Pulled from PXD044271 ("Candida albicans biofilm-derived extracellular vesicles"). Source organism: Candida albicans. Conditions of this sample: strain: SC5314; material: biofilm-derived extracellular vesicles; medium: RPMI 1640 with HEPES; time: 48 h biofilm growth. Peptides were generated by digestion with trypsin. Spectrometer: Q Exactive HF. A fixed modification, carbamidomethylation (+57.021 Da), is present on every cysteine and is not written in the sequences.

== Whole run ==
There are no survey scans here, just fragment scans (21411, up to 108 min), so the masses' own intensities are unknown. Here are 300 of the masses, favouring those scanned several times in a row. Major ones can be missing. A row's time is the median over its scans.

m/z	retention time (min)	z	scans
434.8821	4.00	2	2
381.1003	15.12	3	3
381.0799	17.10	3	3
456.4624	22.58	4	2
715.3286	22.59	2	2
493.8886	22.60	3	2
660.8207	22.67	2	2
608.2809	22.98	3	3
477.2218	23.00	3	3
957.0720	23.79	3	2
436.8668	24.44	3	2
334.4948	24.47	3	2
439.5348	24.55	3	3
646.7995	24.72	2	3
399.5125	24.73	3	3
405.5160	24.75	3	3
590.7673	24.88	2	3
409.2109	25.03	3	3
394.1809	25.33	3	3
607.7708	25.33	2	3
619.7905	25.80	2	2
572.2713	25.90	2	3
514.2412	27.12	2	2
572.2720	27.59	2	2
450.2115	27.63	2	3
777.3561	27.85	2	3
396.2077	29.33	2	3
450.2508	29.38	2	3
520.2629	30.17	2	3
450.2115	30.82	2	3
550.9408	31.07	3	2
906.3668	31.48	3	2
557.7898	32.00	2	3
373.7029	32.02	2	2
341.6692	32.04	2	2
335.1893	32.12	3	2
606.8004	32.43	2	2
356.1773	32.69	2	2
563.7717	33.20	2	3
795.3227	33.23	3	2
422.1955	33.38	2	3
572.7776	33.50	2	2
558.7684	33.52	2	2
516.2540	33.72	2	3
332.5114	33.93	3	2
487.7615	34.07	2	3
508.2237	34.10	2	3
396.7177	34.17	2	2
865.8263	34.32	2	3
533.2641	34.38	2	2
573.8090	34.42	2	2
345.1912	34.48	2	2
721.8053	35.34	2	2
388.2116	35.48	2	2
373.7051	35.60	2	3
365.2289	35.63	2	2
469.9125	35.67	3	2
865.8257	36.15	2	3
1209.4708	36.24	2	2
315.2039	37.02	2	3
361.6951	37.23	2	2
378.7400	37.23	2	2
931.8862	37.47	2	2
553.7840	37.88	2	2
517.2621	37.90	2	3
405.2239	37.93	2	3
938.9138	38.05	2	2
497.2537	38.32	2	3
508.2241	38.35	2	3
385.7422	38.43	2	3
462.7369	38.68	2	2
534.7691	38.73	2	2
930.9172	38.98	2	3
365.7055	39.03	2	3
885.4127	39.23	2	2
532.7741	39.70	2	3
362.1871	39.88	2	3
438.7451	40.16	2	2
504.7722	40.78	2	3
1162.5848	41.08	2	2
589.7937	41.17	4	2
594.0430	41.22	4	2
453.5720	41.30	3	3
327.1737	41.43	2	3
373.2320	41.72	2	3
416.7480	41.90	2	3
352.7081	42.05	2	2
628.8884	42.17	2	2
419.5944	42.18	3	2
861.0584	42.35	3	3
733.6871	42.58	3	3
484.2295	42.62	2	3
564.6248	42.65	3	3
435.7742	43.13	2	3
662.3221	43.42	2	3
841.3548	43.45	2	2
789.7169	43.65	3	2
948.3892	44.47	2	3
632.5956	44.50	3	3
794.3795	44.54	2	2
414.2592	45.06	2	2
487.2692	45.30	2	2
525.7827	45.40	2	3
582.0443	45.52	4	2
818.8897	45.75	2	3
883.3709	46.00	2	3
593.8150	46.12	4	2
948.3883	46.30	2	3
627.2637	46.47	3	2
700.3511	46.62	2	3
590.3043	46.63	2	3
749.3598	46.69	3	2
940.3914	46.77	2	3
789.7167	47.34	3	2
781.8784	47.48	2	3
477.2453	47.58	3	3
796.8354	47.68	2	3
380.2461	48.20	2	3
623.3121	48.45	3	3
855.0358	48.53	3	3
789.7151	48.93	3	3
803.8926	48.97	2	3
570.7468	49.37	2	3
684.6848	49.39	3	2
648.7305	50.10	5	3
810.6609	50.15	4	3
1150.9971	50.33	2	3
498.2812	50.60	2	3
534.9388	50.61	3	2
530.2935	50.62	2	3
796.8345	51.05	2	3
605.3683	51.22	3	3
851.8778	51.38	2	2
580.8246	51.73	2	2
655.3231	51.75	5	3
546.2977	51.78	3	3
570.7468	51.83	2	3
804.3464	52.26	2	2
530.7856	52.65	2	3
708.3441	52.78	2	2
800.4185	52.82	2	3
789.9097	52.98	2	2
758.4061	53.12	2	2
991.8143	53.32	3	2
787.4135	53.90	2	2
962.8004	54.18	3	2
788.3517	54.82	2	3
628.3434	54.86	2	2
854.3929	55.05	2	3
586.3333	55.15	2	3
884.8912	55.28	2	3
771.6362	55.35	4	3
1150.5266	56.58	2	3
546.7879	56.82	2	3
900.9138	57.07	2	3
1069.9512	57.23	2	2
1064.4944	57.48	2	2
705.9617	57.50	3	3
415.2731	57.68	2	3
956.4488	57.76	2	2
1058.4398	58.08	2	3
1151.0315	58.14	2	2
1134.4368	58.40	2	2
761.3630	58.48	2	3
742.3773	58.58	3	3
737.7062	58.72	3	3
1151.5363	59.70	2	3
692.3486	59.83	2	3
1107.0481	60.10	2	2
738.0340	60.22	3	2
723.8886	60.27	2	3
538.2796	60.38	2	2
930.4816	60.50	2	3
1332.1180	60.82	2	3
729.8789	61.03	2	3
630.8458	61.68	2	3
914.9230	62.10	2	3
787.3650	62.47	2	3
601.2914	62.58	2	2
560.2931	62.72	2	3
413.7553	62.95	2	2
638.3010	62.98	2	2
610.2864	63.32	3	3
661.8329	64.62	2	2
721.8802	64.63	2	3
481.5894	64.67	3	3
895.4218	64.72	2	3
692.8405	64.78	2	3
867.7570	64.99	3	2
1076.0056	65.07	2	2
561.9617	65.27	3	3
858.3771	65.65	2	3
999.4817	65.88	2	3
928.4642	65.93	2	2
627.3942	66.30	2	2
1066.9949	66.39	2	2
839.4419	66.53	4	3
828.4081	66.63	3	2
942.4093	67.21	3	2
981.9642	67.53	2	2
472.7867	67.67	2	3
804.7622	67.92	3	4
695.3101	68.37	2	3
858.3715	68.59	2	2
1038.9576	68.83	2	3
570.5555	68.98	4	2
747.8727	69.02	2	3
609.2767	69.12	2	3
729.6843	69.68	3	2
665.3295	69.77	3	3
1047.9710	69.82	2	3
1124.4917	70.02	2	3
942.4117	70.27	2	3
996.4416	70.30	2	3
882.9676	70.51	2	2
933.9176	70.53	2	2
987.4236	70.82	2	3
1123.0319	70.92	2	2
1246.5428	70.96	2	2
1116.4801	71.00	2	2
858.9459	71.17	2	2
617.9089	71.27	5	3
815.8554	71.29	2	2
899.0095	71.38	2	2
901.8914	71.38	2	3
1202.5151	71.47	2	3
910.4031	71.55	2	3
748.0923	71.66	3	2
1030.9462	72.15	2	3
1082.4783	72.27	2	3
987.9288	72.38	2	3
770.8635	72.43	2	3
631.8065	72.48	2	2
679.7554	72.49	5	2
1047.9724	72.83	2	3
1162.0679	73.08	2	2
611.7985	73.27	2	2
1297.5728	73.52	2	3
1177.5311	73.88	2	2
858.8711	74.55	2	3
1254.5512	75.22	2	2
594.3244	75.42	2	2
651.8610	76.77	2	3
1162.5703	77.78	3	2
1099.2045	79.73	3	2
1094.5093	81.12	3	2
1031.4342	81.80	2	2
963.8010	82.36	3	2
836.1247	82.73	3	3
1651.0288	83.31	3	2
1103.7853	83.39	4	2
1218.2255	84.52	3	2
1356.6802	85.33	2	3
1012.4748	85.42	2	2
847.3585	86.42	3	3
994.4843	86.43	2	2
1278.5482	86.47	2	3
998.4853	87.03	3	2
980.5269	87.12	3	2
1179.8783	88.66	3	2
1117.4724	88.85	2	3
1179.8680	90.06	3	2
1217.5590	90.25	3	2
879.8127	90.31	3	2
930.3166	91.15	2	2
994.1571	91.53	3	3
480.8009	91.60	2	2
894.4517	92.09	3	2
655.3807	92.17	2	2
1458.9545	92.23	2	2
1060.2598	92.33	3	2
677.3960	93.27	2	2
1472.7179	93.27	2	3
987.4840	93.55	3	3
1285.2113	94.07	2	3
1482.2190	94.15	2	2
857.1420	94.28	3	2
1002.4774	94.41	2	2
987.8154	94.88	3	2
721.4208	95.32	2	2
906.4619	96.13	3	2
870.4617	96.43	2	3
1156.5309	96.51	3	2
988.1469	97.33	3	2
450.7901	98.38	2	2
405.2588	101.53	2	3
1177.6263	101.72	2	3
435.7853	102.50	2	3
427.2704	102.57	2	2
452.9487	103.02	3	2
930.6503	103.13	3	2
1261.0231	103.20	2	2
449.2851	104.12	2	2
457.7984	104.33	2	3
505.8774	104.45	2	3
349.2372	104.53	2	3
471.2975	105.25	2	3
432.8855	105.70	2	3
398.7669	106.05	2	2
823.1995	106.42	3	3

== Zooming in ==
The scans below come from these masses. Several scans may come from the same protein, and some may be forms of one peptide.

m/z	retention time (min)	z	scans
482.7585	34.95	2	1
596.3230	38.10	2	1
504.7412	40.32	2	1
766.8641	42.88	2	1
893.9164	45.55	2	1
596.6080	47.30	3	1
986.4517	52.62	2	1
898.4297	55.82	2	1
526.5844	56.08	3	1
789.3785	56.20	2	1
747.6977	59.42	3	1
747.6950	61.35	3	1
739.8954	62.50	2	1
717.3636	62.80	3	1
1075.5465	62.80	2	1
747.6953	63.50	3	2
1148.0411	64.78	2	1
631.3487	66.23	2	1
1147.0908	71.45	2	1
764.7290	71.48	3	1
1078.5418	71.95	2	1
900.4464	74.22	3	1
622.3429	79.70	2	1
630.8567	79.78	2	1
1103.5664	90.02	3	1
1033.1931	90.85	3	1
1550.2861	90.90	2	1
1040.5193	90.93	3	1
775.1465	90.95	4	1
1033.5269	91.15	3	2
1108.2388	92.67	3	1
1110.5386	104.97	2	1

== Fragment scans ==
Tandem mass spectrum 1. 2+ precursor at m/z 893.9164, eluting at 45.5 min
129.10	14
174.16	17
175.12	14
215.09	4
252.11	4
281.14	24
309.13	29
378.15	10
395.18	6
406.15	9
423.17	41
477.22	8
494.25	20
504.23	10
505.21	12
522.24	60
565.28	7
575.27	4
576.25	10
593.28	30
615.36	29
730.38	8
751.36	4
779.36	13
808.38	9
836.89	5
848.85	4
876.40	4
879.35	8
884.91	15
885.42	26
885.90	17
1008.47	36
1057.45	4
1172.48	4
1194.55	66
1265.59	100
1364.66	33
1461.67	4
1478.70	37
Fragment matches:
mz,ion
175.12,y1 +R
615.36,y5
730.38,y6 +D
1008.47,y8 +DY
1194.55,y9 +W
1265.59,y10 +A
1364.66,y11 +V
1478.70,y12 +N
808.38,y13(2+) +H
836.89,y14(2+) +G
309.13,b4
423.17,b5 +N
522.24,b6 +V
593.28,b7 +A
779.36,b8 +W
1057.45,b10 +DY
1172.48,b11 +D
1461.67,y12-17
406.15,b5-17
504.23,b6-18
505.21,b6-17
575.27,b7-18
576.25,b7-17
281.14,a4
395.18,a5
494.25,a6
565.28,a7
751.36,a8
884.91,precursor-18(2+)
252.11,int(HN)
885.42,precursor-18(2+) isotope
Peptide candidates: {"GGGHNVAWDYDNNVIR": "99%"}

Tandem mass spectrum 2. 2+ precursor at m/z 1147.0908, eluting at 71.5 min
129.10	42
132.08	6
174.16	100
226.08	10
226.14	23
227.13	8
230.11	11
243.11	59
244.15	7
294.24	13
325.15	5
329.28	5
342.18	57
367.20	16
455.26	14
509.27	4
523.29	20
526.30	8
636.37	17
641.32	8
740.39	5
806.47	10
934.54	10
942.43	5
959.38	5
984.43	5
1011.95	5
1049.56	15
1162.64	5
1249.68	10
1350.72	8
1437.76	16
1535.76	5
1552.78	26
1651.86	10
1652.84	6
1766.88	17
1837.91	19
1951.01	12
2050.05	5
Fragment matches:
mz,ion
367.20,y3 +GYK
523.29,y5 +GV
636.37,y6 +L
806.47,y8 +GI
934.54,y9 +Q
1049.56,y10 +D
1162.64,y11 +I
1249.68,y12 +S
1350.72,y13 +T
1437.76,y14 +S
1552.78,y15 +D
1651.86,y16 +V
1766.88,y17 +D
1837.91,y18 +A
1951.01,y19 +L
243.11,b2 +NQ
342.18,b3 +V
455.26,b4 +L
526.30,b5 +A
641.32,b6 +D
740.39,b7 +V
129.10,y1-18
1535.76,y15-17
226.08,b2-17
325.15,b3-17
509.27,b5-17
Peptide candidates: {"NQVLADVDSTSIDQGILGVGYK isolated at M+1": "99%"}

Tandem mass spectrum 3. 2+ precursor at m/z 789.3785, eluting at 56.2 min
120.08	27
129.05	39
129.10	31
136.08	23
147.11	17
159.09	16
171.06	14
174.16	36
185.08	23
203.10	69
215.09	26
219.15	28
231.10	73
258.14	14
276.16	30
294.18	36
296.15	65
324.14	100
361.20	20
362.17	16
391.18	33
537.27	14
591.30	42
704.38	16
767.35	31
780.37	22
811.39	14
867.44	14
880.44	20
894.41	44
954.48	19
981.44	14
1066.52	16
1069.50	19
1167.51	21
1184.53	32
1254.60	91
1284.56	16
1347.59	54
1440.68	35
Fragment matches:
mz,ion
147.11,y1 +K
294.18,y2 +F
537.27,y4 +QD
767.35,y6 +TE
880.44,y7 +I
1066.52,y8 +W
1254.60,y10 +ST
1440.68,y11 +W
324.14,b2 +HW
811.39,b6
1284.56,b10
129.10,y1-18
296.15,a2
780.37,precursor-18(2+)
203.10,int(TE-28)
231.10,int(TE)
120.08,immonium F
159.09,immonium W
Peptide candidates: {"HWSTWITEQDFK": "90%"}

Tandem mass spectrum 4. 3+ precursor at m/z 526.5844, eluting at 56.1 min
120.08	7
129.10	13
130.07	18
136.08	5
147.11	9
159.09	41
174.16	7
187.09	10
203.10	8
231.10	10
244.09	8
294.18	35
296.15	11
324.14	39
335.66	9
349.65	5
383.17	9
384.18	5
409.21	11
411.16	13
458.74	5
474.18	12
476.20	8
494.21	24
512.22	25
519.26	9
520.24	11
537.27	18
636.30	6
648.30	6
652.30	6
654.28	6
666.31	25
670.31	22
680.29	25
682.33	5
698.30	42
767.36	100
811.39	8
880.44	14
The same neutral mass as scan 3, at another charge and at about the same time. Shared peaks include that scan's b2, b6, y1, y2, y4, y6 and y7.
Fragment matches:
mz,ion
147.11,y1 +K
294.18,y2 +F
409.21,y3 +D
537.27,y4 +Q
666.31,y5 +E
767.36,y6 +T
384.18,y6(2+)
880.44,y7 +I
324.14,b2 +HW
512.22,b4 +ST
698.30,b5 +W
349.65,b5(2+)
811.39,b6 +I
129.10,y1-18
519.26,y4-18
520.24,y4-17
648.30,y5-18
494.21,b4-18
680.29,b5-18
296.15,a2
670.31,a5
203.10,int(TE-28)
231.10,int(TE)
244.09,int(QD)
474.18,int(TEQD)
120.08,immonium F
159.09,immonium W
Peptide candidates: {"HWSTWITEQDFK": "99%"}

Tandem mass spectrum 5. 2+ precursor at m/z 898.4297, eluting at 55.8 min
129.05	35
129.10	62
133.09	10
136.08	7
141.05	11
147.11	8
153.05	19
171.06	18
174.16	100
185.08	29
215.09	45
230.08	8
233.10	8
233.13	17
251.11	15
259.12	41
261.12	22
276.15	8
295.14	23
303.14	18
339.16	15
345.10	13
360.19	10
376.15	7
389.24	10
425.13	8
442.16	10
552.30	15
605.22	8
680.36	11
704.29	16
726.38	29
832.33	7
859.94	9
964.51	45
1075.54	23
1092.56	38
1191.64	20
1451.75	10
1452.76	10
Fragment matches:
mz,ion
147.11,y1 +K
276.15,y2 +E
389.24,y3 +L
552.30,y4 +Y
680.36,y5 +Q
964.51,y8 +GQV
1092.56,y9 +Q
1191.64,y10 +V
1451.75,y12 +PY
726.38,y12(2+)
230.08,b2 +DN
345.10,b3 +D
442.16,b4 +P
605.22,b5 +Y
704.29,b6 +V
129.10,y1-18
1075.54,y9-17
425.13,b4-17
360.19,int(PYV)
376.15,int(DPY)
136.08,immonium Y
1452.76,y12 isotope
Peptide candidates: {"DNDPYVQGQVQYLEK": "99%"}

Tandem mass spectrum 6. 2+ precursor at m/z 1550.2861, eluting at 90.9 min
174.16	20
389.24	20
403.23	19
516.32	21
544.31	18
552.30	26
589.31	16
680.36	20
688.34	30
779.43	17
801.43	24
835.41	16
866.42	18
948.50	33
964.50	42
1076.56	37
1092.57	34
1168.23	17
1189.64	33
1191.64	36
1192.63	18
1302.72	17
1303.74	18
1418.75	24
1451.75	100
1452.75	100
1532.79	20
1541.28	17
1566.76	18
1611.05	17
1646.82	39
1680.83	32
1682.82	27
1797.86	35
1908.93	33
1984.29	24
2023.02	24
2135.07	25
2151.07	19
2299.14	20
Fragment matches:
mz,ion
389.24,y3 +LEK
552.30,y4 +Y
680.36,y5 +Q
779.43,y6 +V
964.50,y8 +GQ
1092.57,y9 +Q
1191.64,y10 +V
1451.75,y12 +PY
1566.76,y13 +D
1680.83,y14 +N
1908.93,y16 +LD
544.31,b5
801.43,b7 +WA
948.50,b8 +F
1076.56,b9 +Q
1189.64,b10 +L
1302.72,b11 +L
1646.82,b14 +DND
516.32,a5
688.34,int(PIGYWA)
1303.74,b11 isotope
1452.75,y12 isotope
Peptide candidates: {"IPIGYWAFQLLDNDPYVQGQVQYLEK isolated at M+2": "98%"}

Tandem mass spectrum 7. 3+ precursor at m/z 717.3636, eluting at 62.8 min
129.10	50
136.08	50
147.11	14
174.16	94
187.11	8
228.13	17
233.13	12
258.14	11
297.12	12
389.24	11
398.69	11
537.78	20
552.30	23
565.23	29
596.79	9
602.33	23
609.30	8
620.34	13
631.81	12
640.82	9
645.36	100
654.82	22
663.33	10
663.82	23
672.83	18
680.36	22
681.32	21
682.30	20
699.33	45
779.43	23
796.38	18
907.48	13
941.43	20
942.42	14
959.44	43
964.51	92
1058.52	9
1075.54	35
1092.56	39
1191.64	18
Compared with scan 5, the neutral mass is about 354.22 Da heavier. The peaks in common include scan 5's y1, y3, y4, y5, y8, y9 and y10. Shifted by that mass: scan 5's b3 to 699.33 (b6 here), b4 to 796.38 (b7 here), b5 to 959.44 (b8 here), b6 to 1058.52 (b9 here).
Fragment matches:
mz,ion
147.11,y1 +K
389.24,y3 +LE
552.30,y4 +Y
680.36,y5 +Q
779.43,y6 +V
907.48,y7 +Q
964.51,y8 +G
1092.56,y9 +Q
1191.64,y10 +V
699.33,b6
796.38,b7 +P
959.44,b8 +Y
1058.52,b9 +V
129.10,y1-18
258.14,y2-18
663.33,y5-17
1075.54,y9-17
537.78,y9-18(2+)
681.32,b6-18
682.30,b6-17
941.43,b8-18
942.42,b8-17
228.13,int(VQ)
136.08,immonium Y
Peptide candidates: {"QLLDNDPYVQGQVQYLEK": "99%"}

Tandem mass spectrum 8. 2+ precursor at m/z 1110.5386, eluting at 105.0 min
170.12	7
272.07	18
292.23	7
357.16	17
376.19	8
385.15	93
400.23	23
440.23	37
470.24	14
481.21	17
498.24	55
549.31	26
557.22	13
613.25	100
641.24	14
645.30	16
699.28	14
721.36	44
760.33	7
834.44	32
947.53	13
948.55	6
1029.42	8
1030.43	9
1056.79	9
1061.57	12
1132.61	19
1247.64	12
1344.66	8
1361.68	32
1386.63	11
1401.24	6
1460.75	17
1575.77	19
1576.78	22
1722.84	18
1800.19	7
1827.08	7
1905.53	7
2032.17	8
Fragment matches:
mz,ion
549.31,y4
721.36,y6 +GD
834.44,y7 +L
947.53,y8 +I
1061.57,y9 +N
1132.61,y10 +A
1247.64,y11 +D
1361.68,y12 +N
1460.75,y13 +V
1575.77,y14 +D
1722.84,y15 +F
272.07,b2 +CQ[Ammonia-loss]
385.15,b3 +L
498.24,b4 +L
645.30,b5 +F
760.33,b6 +D
1386.63,b12
1344.66,y12-17
481.21,b4-17
357.16,a3
470.24,a4
376.19,int(LFD)
1576.78,y14 isotope
Peptide candidates: {"CQ[Ammonia-loss]LLFDVNDANILGDNFLR": "75%", "something unlisted": "25%"}

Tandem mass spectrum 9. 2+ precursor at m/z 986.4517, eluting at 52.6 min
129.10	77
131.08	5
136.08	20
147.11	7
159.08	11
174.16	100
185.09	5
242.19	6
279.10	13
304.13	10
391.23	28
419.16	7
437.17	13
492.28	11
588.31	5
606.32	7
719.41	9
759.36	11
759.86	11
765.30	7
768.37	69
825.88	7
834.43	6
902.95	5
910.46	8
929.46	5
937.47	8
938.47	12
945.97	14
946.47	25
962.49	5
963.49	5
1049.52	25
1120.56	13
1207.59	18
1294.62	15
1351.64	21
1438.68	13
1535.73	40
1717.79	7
Fragment matches:
mz,ion
147.11,y1 +K
391.23,y3 +PF
492.28,y4 +T
606.32,y5 +N
719.41,y6 +L
834.43,y7 +D
962.49,y8 +Q
1049.52,y9 +S
1120.56,y10 +A
1207.59,y11 +S
1294.62,y12 +S
1351.64,y13 +G
1438.68,y14 +S
1535.73,y15 +P
768.37,y15(2+)
825.88,y16(2+) +D
159.08,b2 +GT
437.17,b4 +YD
765.30,b8
129.10,y1-18
588.31,y5-18
759.36,y15-18(2+)
759.86,y15-17(2+)
304.13,b3-18
419.16,b4-18
131.08,a2
185.09,int(PS)
279.10,int(YD)
136.08,immonium Y
963.49,y8 isotope
Peptide candidates: {"GTYDPSGSSASQDLNTPFK": "99%"}

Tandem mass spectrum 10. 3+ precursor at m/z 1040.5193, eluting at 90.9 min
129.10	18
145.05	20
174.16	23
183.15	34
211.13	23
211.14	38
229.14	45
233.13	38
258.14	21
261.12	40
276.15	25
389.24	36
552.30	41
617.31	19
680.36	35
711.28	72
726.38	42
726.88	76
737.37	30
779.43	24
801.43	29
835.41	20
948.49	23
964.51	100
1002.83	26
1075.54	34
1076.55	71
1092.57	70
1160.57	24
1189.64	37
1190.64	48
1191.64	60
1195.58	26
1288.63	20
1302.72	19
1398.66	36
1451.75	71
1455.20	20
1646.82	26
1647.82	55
Compared with scan 7, the neutral mass is about 969.47 Da heavier. Shared peaks include scan 7's y3, y4, y5, y6, y8, y9 and y10.
Fragment matches:
mz,ion
276.15,y2 +EK
389.24,y3 +L
552.30,y4 +Y
680.36,y5 +Q
779.43,y6 +V
964.51,y8 +GQ
1092.57,y9 +Q
1191.64,y10 +V
1451.75,y12 +PY
726.38,y12(2+)
1195.58,y20(2+)
1288.63,y21(2+) +W
1398.66,y23(2+) +GY
1455.20,y24(2+) +I
1002.83,y25(3+) +P
211.14,b2 +IP
801.43,b7
948.49,b8 +F
1076.55,b9 +Q
1189.64,b10 +L
1302.72,b11 +L
129.10,y1-18
258.14,y2-18
1075.54,y9-17
183.15,a2
233.13,int(PY-28)
261.12,int(PY)
617.31,int(PIGYW)
1190.64,b10 isotope
Peptide candidates: {"IPIGYWAFQLLDNDPYVQGQVQYLEK with a sodium ion in place of a proton (+21.982 Da) (unlocalised)": "90%"}

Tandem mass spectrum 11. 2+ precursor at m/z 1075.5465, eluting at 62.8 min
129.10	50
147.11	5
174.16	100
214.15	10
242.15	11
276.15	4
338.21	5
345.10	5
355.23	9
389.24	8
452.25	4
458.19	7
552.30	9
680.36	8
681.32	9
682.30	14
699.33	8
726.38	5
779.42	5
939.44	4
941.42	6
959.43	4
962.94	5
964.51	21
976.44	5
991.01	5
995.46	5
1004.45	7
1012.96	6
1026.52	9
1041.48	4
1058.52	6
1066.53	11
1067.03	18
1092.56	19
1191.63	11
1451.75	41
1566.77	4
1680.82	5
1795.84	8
Same neutral mass as scan 7, at another charge and at about the same time. Shared peaks include that scan's y1, y3, y4, y5, y6, y8, y9 and y10.
Fragment matches:
mz,ion
147.11,y1 +K
276.15,y2 +E
389.24,y3 +L
552.30,y4 +Y
680.36,y5 +Q
779.42,y6 +V
964.51,y8 +GQ
1092.56,y9 +Q
1191.63,y10 +V
1451.75,y12 +PY
726.38,y12(2+)
1566.77,y13 +D
1680.82,y14 +N
1795.84,y15 +D
242.15,b2 +QL
355.23,b3 +L
699.33,b6 +DND
1058.52,b9 +PYV
129.10,y1-18
338.21,b3-17
452.25,b4-18
681.32,b6-18
682.30,b6-17
1041.48,b9-17
214.15,a2
1066.53,precursor-18(2+)
1067.03,precursor-17(2+)
345.10,int(DND)
458.19,int(LDND)
Peptide candidates: {"QLLDNDPYVQGQVQYLEK": "99%"}

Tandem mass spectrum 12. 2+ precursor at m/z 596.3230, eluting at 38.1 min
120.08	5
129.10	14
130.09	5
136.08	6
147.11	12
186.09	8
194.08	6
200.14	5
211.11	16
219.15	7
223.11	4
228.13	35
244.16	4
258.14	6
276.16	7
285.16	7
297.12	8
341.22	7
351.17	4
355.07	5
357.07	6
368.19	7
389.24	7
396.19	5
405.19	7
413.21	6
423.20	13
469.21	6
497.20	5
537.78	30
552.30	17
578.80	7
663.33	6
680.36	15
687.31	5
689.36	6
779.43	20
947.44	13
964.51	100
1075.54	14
Against scan 5, the neutral mass is about 604.21 Da lighter. Shared peaks include that scan's y1, y2, y3, y4, y5 and y8.
Fragment matches:
mz,ion
147.11,y1 +K
276.16,y2 +E
389.24,y3 +L
552.30,y4 +Y
680.36,y5 +Q
779.43,y6 +V
964.51,y8 +GQ
228.13,b2 +VQ
285.16,b3 +G
413.21,b4 +Q
129.10,y1-18
130.09,y1-17
258.14,y2-18
663.33,y5-17
1075.54,y9-17
537.78,y9-18(2+)
211.11,b2-17
396.19,b4-17
200.14,a2
186.09,int(QG)
136.08,immonium Y
Peptide candidates: {"VQGQVQYLEK": "99%"}

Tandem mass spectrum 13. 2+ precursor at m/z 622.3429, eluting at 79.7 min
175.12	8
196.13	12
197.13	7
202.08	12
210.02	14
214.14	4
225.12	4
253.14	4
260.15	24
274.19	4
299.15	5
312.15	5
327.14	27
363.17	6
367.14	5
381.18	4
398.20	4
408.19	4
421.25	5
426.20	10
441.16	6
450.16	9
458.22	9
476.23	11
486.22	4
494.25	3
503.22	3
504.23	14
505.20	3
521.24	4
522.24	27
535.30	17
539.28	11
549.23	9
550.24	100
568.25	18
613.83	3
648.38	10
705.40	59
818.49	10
Fragment matches:
mz,ion
175.12,y1 +R
274.19,y2 +V
421.25,y3 +F
535.30,y4 +N
648.38,y5 +L
705.40,y6 +G
818.49,y7 +L
225.12,b2 +[Gln->pyro-Glu]-QI
312.15,b3 +S
426.20,b4 +N
539.28,b5 +L
408.19,b4-18
197.13,a2
398.20,a4
613.83,precursor-17(2+)
Peptide candidates: {"[Gln->pyro-Glu]-QISNLGLNFVR": "99%"}

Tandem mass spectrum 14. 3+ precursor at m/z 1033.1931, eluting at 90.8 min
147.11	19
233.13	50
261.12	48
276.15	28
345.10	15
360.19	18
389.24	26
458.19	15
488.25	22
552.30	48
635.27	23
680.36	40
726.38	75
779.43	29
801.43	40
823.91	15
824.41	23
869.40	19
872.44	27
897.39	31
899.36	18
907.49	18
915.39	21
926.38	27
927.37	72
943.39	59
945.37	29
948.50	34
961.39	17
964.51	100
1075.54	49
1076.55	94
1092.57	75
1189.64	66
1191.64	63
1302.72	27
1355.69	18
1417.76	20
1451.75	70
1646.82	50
Against scan 10, the neutral mass is about 21.98 Da lighter. Recurring here: scan 10's y4, y5, y6, y8, y9, y10, y12 and y12(2+).
Fragment matches:
mz,ion
147.11,y1 +K
276.15,y2 +E
389.24,y3 +L
552.30,y4 +Y
680.36,y5 +Q
779.43,y6 +V
907.49,y7 +Q
964.51,y8 +G
1092.57,y9 +Q
1191.64,y10 +V
1451.75,y12 +PY
726.38,y12(2+)
1075.54,y18(2+)
801.43,b7
948.50,b8 +F
1076.55,b9 +Q
1189.64,b10 +L
1302.72,b11 +L
1417.76,b12 +D
1646.82,b14 +ND
233.13,int(PY-28)
261.12,int(PY)
345.10,int(DND)
360.19,int(PYV)
458.19,int(LDND)
488.25,int(PYVQ)
Peptide candidates: {"IPIGYWAFQLLDNDPYVQGQVQYLEK": "99%"}

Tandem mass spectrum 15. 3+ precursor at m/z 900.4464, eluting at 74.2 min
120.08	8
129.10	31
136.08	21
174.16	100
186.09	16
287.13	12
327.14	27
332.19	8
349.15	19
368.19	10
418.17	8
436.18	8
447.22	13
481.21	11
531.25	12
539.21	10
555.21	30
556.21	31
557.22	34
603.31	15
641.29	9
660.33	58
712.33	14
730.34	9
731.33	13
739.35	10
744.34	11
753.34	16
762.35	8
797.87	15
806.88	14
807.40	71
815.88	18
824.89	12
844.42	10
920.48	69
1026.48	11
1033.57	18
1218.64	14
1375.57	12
Fragment matches:
mz,ion
332.19,y3 +NAK
447.22,y4 +D
603.31,y6 +GV
660.33,y7 +G
807.40,y8 +F
920.48,y9 +I
1033.57,y10 +I
1218.64,y12 +GQ
186.09,b2 +NA
349.15,b3 +Y
436.18,b4 +S
712.33,b6 +LY
1026.48,b9 +LNS
129.10,y1-18
418.17,b4-18
531.25,b5-18
287.13,int(TGQ)
120.08,immonium F
136.08,immonium Y
Peptide candidates: {"NAYSLYLNSPDAATGQIIFGGVDNAK": "99%"}

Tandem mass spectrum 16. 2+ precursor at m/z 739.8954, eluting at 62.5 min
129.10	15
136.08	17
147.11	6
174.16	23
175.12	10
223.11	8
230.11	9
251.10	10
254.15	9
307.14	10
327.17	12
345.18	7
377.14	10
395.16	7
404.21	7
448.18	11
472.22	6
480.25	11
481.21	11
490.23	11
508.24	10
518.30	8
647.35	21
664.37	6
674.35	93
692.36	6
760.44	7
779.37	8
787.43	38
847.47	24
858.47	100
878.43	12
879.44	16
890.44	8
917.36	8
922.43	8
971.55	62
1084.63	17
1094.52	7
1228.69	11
Fragment matches:
mz,ion
175.12,y1 +R
674.35,y6
787.43,y7 +L
858.47,y8 +A
971.55,y9 +I
1084.63,y10 +L
1228.69,y12 +GS
251.10,b2 +YS
395.16,b4 +GS
508.24,b5 +L
692.36,b7 +IA
377.14,b4-18
490.23,b5-18
223.11,a2
480.25,a5
345.18,int(SGSL)
136.08,immonium Y
Peptide candidates: {"YSGSLIALPVTSDR": "99%"}

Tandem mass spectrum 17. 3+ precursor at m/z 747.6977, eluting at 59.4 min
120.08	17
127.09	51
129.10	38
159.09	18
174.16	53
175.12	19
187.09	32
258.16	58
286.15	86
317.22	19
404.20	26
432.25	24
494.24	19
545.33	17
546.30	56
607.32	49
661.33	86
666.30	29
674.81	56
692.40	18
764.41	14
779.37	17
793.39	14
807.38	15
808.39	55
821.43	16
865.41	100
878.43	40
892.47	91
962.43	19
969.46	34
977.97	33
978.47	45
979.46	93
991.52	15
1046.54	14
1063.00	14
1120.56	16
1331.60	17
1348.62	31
Fragment matches:
mz,ion
175.12,y1 +R
546.30,y5
661.33,y6 +D
808.39,y7 +F
865.41,y8 +G
979.46,y9 +N
1348.62,y13
674.81,y13(2+)
977.97,y19(2+)
286.15,b2 +VW
764.41,b6
821.43,b7 +G
892.47,b8 +A
1046.54,b10 +PG
962.43,y9-17
1331.60,y13-17
666.30,y13-17(2+)
969.46,y19-17(2+)
258.16,a2
120.08,immonium F
159.09,immonium W
978.47,y19(2+) isotope
Peptide candidates: {"VWIDLHGAPGSQNGFDNSGLR isolated at M+1": "99%"}

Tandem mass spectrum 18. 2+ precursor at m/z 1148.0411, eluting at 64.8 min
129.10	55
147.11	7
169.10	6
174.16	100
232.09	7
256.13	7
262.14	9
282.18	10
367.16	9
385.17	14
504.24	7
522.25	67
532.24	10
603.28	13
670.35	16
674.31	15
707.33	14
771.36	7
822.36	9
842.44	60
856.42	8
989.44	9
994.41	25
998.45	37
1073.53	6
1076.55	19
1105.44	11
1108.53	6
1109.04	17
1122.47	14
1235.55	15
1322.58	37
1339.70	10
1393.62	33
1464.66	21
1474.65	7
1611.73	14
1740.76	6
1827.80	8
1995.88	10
Fragment matches:
mz,ion
147.11,y1 +K
262.14,y2 +D
522.25,y4 +PY
707.33,y6 +GQ
822.36,y7 +D
994.41,y9 +GD
1122.47,y10 +Q
1235.55,y11 +L
1322.58,y12 +S
1393.62,y13 +A
1464.66,y14 +A
1611.73,y15 +F
1740.76,y16 +E
1827.80,y17 +S
1995.88,y19 +PA
998.45,y19(2+)
129.10,y1-18
504.24,y4-18
1105.44,y10-17
989.44,y19-18(2+)
282.18,b3-18
169.10,int(PA)
256.13,int(PAS)
385.17,int(PASE)
532.24,int(PASEF)
603.28,int(PASEFA)
Peptide candidates: {"ISVPASEFAASLQGDDGQPYDK": "99%"}

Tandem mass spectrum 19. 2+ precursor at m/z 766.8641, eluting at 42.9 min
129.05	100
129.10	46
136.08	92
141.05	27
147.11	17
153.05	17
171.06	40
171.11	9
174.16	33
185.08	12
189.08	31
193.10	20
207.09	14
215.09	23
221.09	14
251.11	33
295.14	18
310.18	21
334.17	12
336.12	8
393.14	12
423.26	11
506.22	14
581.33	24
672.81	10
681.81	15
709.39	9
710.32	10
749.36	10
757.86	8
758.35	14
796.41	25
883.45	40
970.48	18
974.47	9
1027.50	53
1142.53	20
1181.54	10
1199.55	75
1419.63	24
Fragment matches:
mz,ion
147.11,y1 +K
310.18,y2 +Y
423.26,y3 +L
581.33,y5 +GT
709.39,y6 +Q
796.41,y7 +S
883.45,y8 +S
970.48,y9 +S
1027.50,y10 +G
1142.53,y11 +D
1199.55,y12 +G
681.81,y13(2+) +Y
1419.63,y14 +G
710.32,y14(2+)
171.11,b2 +IG
334.17,b3 +Y
506.22,b5 +GD
129.10,y1-18
1181.54,y12-18
672.81,y13-18(2+)
757.86,precursor-18(2+)
758.35,precursor-17(2+)
193.10,int(GY-28)
221.09,int(GY)
336.12,int(YGD)
393.14,int(GYGD)
136.08,immonium Y
Peptide candidates: {"IGYGDGSSSQGTLYK": "99%"}

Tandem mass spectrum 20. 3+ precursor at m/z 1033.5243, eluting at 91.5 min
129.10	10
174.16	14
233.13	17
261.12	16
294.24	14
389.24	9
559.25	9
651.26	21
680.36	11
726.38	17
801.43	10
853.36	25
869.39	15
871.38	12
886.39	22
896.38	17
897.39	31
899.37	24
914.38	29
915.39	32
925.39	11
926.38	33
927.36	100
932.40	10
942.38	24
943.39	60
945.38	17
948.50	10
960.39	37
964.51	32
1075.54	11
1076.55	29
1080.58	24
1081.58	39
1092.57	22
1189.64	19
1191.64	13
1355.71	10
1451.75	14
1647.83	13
Compared with scan 14, the neutral mass is about 0.99 Da heavier. Recurring here: that scan's b10, y3, y5, y8, y9, y10, y12 and y12(2+).
Fragment matches:
mz,ion
389.24,y3 +LEK
680.36,y5 +QY
964.51,y8 +GQV
1092.57,y9 +Q
1191.64,y10 +V
1451.75,y12 +PY
726.38,y12(2+)
801.43,b7
948.50,b8 +F
1076.55,b9 +Q
1189.64,b10 +L
129.10,y1-18
1075.54,y9-17
Peptide candidates: {"IPIGYWAFQLLDN[Deamidated]DPYVQGQVQYLEK": "80%", "IPIGYWAFQLLDNDPYVQGQVQYLEK isolated at M+1": "10%"}

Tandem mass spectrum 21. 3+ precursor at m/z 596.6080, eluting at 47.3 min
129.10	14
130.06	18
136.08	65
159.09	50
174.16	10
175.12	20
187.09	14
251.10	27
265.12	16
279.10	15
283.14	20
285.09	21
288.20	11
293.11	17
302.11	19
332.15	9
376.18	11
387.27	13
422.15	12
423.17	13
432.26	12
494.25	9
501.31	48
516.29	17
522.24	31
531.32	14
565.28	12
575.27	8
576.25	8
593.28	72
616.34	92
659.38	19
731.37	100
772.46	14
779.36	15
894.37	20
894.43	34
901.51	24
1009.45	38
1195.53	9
Compared with scan 1, this peptide measures about 0.98 Da heavier. Recurring here: scan 1's b5, b6, b7, b8 and y1. Shifted by that mass: that scan's y5 to 616.34, y6 to 731.37, y8 to 1009.45, y9 to 1195.53.
Fragment matches:
mz,ion
175.12,y1 +R
288.20,y2 +I
387.27,y3 +V
501.31,y4 +N
616.34,y5 +N[Deamidated]
731.37,y6 +D
894.43,y7 +Y
1009.45,y8 +D
1195.53,y9 +W
423.17,b5
522.24,b6 +V
593.28,b7 +A
779.36,b8 +W
894.37,b9 +D
575.27,b7-18
576.25,b7-17
494.25,a6
565.28,a7
251.10,int(DY-28)
279.10,int(DY)
302.11,int(WD)
136.08,immonium Y
159.09,immonium W
Peptide candidates: {"GGGHNVAWDYDN[Deamidated]NVIR": "95%", "GGGHNVAWDYDNN[Deamidated]VIR": "5%"}

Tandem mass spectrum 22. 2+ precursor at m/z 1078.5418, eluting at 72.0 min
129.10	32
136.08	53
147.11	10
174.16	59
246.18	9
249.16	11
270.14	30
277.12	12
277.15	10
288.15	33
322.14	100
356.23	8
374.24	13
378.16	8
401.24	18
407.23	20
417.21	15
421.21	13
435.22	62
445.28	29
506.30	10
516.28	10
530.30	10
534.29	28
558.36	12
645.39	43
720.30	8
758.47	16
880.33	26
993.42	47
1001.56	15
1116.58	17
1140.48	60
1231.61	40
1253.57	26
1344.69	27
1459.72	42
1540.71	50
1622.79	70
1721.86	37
Fragment matches:
mz,ion
147.11,y1 +K
246.18,y2 +V
374.24,y3 +Q
445.28,y4 +A
558.36,y5 +L
645.39,y6 +S
758.47,y7 +I
1001.56,y9 +NE
1116.58,y10 +D
1231.61,y11 +D
1344.69,y12 +L
1459.72,y13 +D
1622.79,y14 +Y
1721.86,y15 +V
322.14,b3 +SAY
435.22,b4 +I
534.29,b5 +V
129.10,y1-18
356.23,y3-18
417.21,b4-18
516.28,b5-18
407.23,a4
506.30,a5
249.16,int(YI-28)
277.15,int(YI)
378.16,int(VYD)
136.08,immonium Y
Peptide candidates: {"SAYIVYDLDDNEISLAQVK": "99%"}

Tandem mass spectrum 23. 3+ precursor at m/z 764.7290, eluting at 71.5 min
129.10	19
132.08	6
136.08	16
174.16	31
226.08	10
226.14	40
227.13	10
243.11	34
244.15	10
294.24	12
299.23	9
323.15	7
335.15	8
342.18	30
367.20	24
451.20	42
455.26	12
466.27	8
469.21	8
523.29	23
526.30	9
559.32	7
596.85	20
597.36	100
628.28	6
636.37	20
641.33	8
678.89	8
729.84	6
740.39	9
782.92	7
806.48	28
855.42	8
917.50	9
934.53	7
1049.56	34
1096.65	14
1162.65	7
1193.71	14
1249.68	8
Fragment matches:
mz,ion
367.20,y3 +GYK
466.27,y4 +V
523.29,y5 +G
636.37,y6 +L
806.48,y8 +GI
934.53,y9 +Q
1049.56,y10 +D
1162.65,y11 +I
1249.68,y12 +S
243.11,b2 +NQ
342.18,b3 +V
455.26,b4 +L
526.30,b5 +A
641.33,b6 +D
740.39,b7 +V
855.42,b8 +D
129.10,y1-18
917.50,y9-17
226.08,b2-17
136.08,immonium Y
Peptide candidates: {"NQVLADVDSTSIDQGILGVGYK": "99%"}

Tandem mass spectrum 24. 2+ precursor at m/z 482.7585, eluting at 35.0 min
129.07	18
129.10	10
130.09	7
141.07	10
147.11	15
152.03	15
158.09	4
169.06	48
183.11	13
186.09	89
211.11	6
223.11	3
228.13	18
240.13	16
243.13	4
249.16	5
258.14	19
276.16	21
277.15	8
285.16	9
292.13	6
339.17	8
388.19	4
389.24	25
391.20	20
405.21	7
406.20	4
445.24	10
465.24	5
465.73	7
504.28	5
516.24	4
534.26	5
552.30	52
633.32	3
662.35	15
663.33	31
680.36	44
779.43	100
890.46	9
Compared with scan 12, this peptide measures about 227.13 Da lighter. The peaks in common include scan 12's y1, y2, y3, y4, y5 and y6. Shifted by that mass: that scan's b4 to 186.09 (b2 here).
Fragment matches:
mz,ion
147.11,y1 +K
276.16,y2 +E
389.24,y3 +L
552.30,y4 +Y
680.36,y5 +Q
779.43,y6 +V
186.09,b2 +GQ
285.16,b3 +V
129.10,y1-18
130.09,y1-17
258.14,y2-18
662.35,y5-18
663.33,y5-17
890.46,y7-17
445.24,y7-18(2+)
169.06,b2-17
158.09,a2
228.13,int(QV)
243.13,int(LE)
249.16,int(YL-28)
277.15,int(YL)
292.13,int(QY)
388.19,int(YLE-18)
391.20,int(VQY)
405.21,int(QYL)
406.20,int(YLE)
504.28,int(VQYL)
534.26,int(QYLE)
Peptide candidates: {"GQVQYLEK": "99%"}

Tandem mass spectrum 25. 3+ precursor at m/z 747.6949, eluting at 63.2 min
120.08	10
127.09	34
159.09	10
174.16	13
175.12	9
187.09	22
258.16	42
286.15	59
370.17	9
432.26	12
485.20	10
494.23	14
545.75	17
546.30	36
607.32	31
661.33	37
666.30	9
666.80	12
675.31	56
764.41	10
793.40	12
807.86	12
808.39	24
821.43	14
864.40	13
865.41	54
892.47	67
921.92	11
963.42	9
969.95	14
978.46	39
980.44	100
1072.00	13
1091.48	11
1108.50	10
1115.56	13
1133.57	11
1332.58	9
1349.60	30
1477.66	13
Fragment matches:
mz,ion
175.12,y1 +R
432.26,y4 +SGL
546.30,y5 +N
661.33,y6 +D
808.39,y7 +F
865.41,y8 +G
980.44,y9 +N[Deamidated]
1108.50,y10 +Q
1349.60,y13 +PGS
675.31,y13(2+)
1477.66,y15 +GA
807.86,y16(2+) +H
864.40,y17(2+) +L
921.92,y18(2+) +D
978.46,y19(2+) +I
286.15,b2 +VW
764.41,b6
821.43,b7 +G
892.47,b8 +A
1133.57,b11 +PGS
963.42,y9-17
1091.48,y10-17
545.75,y10-18(2+)
1332.58,y13-17
666.30,y13-18(2+)
666.80,y13-17(2+)
969.95,y19-17(2+)
1115.56,b11-18
258.16,a2
370.17,int(PGSQ)
485.20,int(PGSQN[Deamidated])
120.08,immonium F
159.09,immonium W
Peptide candidates: {"VWIDLHGAPGSQN[Deamidated]GFDNSGLR": "99%"}

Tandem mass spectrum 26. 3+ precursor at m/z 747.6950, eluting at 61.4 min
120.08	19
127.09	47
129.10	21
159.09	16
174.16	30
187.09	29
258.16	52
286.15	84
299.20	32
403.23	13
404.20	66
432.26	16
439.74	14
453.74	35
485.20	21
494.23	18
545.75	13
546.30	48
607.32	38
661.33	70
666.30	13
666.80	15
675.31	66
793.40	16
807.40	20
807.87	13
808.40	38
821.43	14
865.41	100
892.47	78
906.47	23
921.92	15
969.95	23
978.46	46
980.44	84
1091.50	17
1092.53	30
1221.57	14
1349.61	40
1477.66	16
The same precursor as scan 25, but 2 min earlier. The peaks in common include scan 25's y8, y9, y13, y13(2+), y15, y16(2+), y18(2+) and y19(2+).
Fragment matches:
mz,ion
432.26,y4
546.30,y5 +N
661.33,y6 +D
808.40,y7 +F
865.41,y8 +G
980.44,y9 +N[Deamidated]
1349.61,y13
675.31,y13(2+)
1477.66,y15 +GA
807.87,y16(2+) +H
921.92,y18(2+) +DL
978.46,y19(2+) +I
286.15,b2 +VW
821.43,b7
892.47,b8 +A
545.75,y10-18(2+)
666.30,y13-18(2+)
666.80,y13-17(2+)
969.95,y19-17(2+)
258.16,a2
485.20,int(PGSQN[Deamidated])
120.08,immonium F
159.09,immonium W
Peptide candidates: {"VWIDLHGAPGSQN[Deamidated]GFDNSGLR": "99%"}

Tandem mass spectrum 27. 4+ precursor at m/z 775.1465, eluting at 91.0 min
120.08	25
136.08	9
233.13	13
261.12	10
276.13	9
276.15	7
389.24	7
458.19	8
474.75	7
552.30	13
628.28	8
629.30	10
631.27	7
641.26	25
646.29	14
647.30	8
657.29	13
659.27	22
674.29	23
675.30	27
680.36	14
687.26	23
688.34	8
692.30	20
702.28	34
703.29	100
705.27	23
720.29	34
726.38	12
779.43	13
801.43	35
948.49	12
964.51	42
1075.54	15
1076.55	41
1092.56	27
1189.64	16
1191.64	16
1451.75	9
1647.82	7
The same neutral mass as scan 14, at another charge and at about the same time. Shared peaks include scan 14's y5, y6, y8, y9, y10, y12, y12(2+) and y18(2+).
Fragment matches:
mz,ion
276.15,y2 +EK
389.24,y3 +L
552.30,y4 +Y
680.36,y5 +Q
779.43,y6 +V
964.51,y8 +GQ
1092.56,y9 +Q
1191.64,y10 +V
1451.75,y12 +PY
726.38,y12(2+)
1075.54,y18(2+)
801.43,b7
948.49,b8 +F
1076.55,b9 +Q
1189.64,b10 +L
233.13,int(PY-28)
261.12,int(PY)
276.13,int(FQ)
458.19,int(LDND)
688.34,int(PIGYWA)
120.08,immonium F
136.08,immonium Y
Peptide candidates: {"IPIGYWAFQLLDNDPYVQGQVQYLEK": "99%"}

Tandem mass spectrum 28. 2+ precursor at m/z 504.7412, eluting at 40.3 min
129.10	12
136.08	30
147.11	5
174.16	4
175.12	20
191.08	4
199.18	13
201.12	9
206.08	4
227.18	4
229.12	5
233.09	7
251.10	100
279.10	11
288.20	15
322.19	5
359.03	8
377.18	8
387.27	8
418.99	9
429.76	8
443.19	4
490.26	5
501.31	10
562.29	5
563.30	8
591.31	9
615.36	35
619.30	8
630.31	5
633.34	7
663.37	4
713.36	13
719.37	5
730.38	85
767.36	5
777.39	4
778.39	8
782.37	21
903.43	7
Against scan 1, the neutral mass is about 778.35 Da lighter. Shared peaks include scan 1's y1, y5 and y6. Moved by the same mass: scan 1's b10 to 279.10 (b2 here).
Fragment matches:
mz,ion
175.12,y1 +R
288.20,y2 +I
387.27,y3 +V
501.31,y4 +N
615.36,y5 +N
730.38,y6 +D
279.10,b2 +DY
713.36,y6-17
251.10,a2
443.19,int(DNNV)
136.08,immonium Y
Peptide candidates: {"DYDNNVIR": "99%"}

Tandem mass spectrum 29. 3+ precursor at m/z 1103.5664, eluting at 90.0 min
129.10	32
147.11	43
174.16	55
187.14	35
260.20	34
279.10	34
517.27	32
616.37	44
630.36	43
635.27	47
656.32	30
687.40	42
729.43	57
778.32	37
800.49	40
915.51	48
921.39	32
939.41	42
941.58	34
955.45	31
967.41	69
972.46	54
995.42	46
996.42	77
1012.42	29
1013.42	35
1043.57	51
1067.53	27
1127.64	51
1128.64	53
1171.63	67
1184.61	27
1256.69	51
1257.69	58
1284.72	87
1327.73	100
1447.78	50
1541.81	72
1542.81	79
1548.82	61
Fragment matches:
mz,ion
147.11,y1 +K
260.20,y2 +I
187.14,y3(2+) +I
616.37,y5 +DQ
687.40,y6 +A
800.49,y7 +L
915.51,y8 +D
1043.57,y9 +Q
1171.63,y10 +Q
1284.72,y11 +L
1447.78,y12 +Y
1548.82,y13 +T
972.46,b9
1184.61,b11 +LV
129.10,y1-18
1067.53,b10-18
Peptide candidates: {"TINTDNVDVLVDSGTTITYLQQDLADQIIK isolated at M+2": "90%"}

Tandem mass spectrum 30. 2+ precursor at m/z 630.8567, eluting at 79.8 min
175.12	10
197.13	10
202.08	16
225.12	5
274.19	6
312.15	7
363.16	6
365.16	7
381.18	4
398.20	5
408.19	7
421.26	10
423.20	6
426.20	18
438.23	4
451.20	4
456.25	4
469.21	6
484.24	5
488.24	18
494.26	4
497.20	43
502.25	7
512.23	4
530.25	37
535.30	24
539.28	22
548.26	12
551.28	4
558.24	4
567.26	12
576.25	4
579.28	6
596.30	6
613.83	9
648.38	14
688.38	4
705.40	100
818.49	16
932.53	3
Against scan 13, the neutral mass is about 17.03 Da heavier. The peaks in common include that scan's y1, y2, y3, y4, y5, y6 and y7.
Fragment matches:
mz,ion
175.12,y1 +R
274.19,y2 +V
421.26,y3 +F
535.30,y4 +N
648.38,y5 +L
705.40,y6 +G
818.49,y7 +L
932.53,y8 +N
688.38,y6-17
225.12,b2-17
312.15,b3-17
426.20,b4-17
539.28,b5-17
596.30,b6-17
202.08,int(SN)
Peptide candidates: {"QISNLGLNFVR": "99%"}

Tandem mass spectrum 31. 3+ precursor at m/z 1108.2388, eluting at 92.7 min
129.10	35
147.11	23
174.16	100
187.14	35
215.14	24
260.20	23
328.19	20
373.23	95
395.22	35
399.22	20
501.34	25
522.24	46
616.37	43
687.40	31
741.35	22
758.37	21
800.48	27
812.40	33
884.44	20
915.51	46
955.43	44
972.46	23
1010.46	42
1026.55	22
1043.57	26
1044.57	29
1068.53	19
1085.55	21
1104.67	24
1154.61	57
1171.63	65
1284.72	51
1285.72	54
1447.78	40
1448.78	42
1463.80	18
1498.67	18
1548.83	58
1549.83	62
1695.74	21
Fragment matches:
mz,ion
147.11,y1 +K
260.20,y2 +I
187.14,y3(2+) +I
501.34,y4 +Q
616.37,y5 +D
687.40,y6 +A
800.48,y7 +L
915.51,y8 +D
1043.57,y9 +Q
1171.63,y10 +Q
1284.72,y11 +L
1447.78,y12 +Y
1548.83,y13 +T
215.14,b2 +TI
758.37,b7
972.46,b9 +DV
1085.55,b10 +L
129.10,y1-18
1026.55,y9-17
1154.61,y10-17
741.35,b7-17
955.43,b9-17
328.19,int(DVL)
1044.57,y9 isotope
1285.72,y11 isotope
1448.78,y12 isotope
1549.83,y13 isotope
Peptide candidates: {"TINTDNVDVLLDSGTTITYLQQDLADQIIK isolated at M+2": "98%"}

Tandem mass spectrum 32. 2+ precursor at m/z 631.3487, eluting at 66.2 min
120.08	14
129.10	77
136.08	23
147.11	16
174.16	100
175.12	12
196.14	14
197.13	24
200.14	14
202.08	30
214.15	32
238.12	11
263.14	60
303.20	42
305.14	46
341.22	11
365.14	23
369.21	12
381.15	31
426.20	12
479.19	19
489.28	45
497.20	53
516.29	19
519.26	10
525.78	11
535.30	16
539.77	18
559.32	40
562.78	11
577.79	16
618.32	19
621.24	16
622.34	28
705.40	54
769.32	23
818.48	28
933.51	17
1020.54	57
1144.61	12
Against scan 30, this peptide measures about 0.98 Da heavier. Shared peaks include scan 30's y1, y4, y6 and y7. Moved by the same mass: scan 30's y8 to 933.51.
Fragment matches:
mz,ion
175.12,y1 +R
535.30,y4 +NFV
705.40,y6 +GL
818.48,y7 +L
933.51,y8 +N[Deamidated]
1020.54,y9 +S
426.20,b4-18
214.15,a2
622.34,precursor-18(2+)
120.08,immonium F
Peptide candidates: {"QISN[Deamidated]LGLNFVR": "99%"}

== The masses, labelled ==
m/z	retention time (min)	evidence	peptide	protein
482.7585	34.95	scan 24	GQVQYLEK	XOG1
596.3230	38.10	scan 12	VQGQVQYLEK	XOG1
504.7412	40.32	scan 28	DYDNNVIR	XOG1
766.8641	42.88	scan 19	IGYGDGSSSQGTLYK	SAP2 (or a close relative)
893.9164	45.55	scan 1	GGGHNVAWDYDNNVIR	XOG1
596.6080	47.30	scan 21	GGGHNVAWDYDN[Deamidated]NVIR (site uncertain)	XOG1
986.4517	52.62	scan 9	GTYDPSGSSASQDLNTPFK	SAP2
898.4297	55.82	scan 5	DNDPYVQGQVQYLEK	XOG1
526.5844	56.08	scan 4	HWSTWITEQDFK	XOG1
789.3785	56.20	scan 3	HWSTWITEQDFK	XOG1
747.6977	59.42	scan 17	VWIDLHGAPGSQNGFDNSGLR isolated at M+1	XOG1
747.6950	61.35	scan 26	VWIDLHGAPGSQN[Deamidated]GFDNSGLR	XOG1
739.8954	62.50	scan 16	YSGSLIALPVTSDR	SAP2
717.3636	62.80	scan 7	QLLDNDPYVQGQVQYLEK	XOG1
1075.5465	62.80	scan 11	QLLDNDPYVQGQVQYLEK	XOG1
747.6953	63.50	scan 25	VWIDLHGAPGSQN[Deamidated]GFDNSGLR	XOG1
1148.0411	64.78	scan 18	ISVPASEFAASLQGDDGQPYDK	SAP2
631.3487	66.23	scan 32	QISN[Deamidated]LGLNFVR	XOG1
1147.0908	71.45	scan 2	NQVLADVDSTSIDQGILGVGYK isolated at M+1	SAP2
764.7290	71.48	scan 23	NQVLADVDSTSIDQGILGVGYK	SAP2
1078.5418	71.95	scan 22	SAYIVYDLDDNEISLAQVK	SAP2 (or a close relative)
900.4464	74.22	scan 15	NAYSLYLNSPDAATGQIIFGGVDNAK	SAP2
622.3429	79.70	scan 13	[Gln->pyro-Glu]-QISNLGLNFVR	XOG1
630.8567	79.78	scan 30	QISNLGLNFVR	XOG1
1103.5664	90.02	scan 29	TINTDNVDVLVDSGTTITYLQQDLADQIIK isolated at M+2	SAP2
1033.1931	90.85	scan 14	IPIGYWAFQLLDNDPYVQGQVQYLEK	XOG1
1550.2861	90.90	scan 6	IPIGYWAFQLLDNDPYVQGQVQYLEK isolated at M+2	XOG1
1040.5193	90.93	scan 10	IPIGYWAFQLLDNDPYVQGQVQYLEK and a sodium ion in place of a proton (+21.982 Da), position not fixed by the fragments	XOG1
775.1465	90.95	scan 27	IPIGYWAFQLLDNDPYVQGQVQYLEK	XOG1
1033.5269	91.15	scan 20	IPIGYWAFQLLDN[Deamidated]DPYVQGQVQYLEK (uncertain)	XOG1
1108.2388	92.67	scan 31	TINTDNVDVLLDSGTTITYLQQDLADQIIK isolated at M+2	a variant or close relative of SAP2
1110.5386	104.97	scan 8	CQ[Ammonia-loss]LLFDVNDANILGDNFLR (uncertain)	SAP2, if the peptide is right

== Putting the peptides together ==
- Scans 1, 3, 4, 5, 6, 7, 10, 11, 12, 13, 14, 17, 20, 21, 24, 25, 26, 27, 28, 30 and 32: 10 peptides of Glucan 1,3-beta-glucosidase (XOG1, P29717). These scans cover residues 39-54, 108-156 and 168-188 of its 438 residues.
- Scans 2, 9, 15, 16, 18, 19, 22, 23, 29 and 31: 9 peptides of Secreted aspartic protease 2 (SAP2, P0DJ06) or of its close relatives. Scan 8 may belong here too.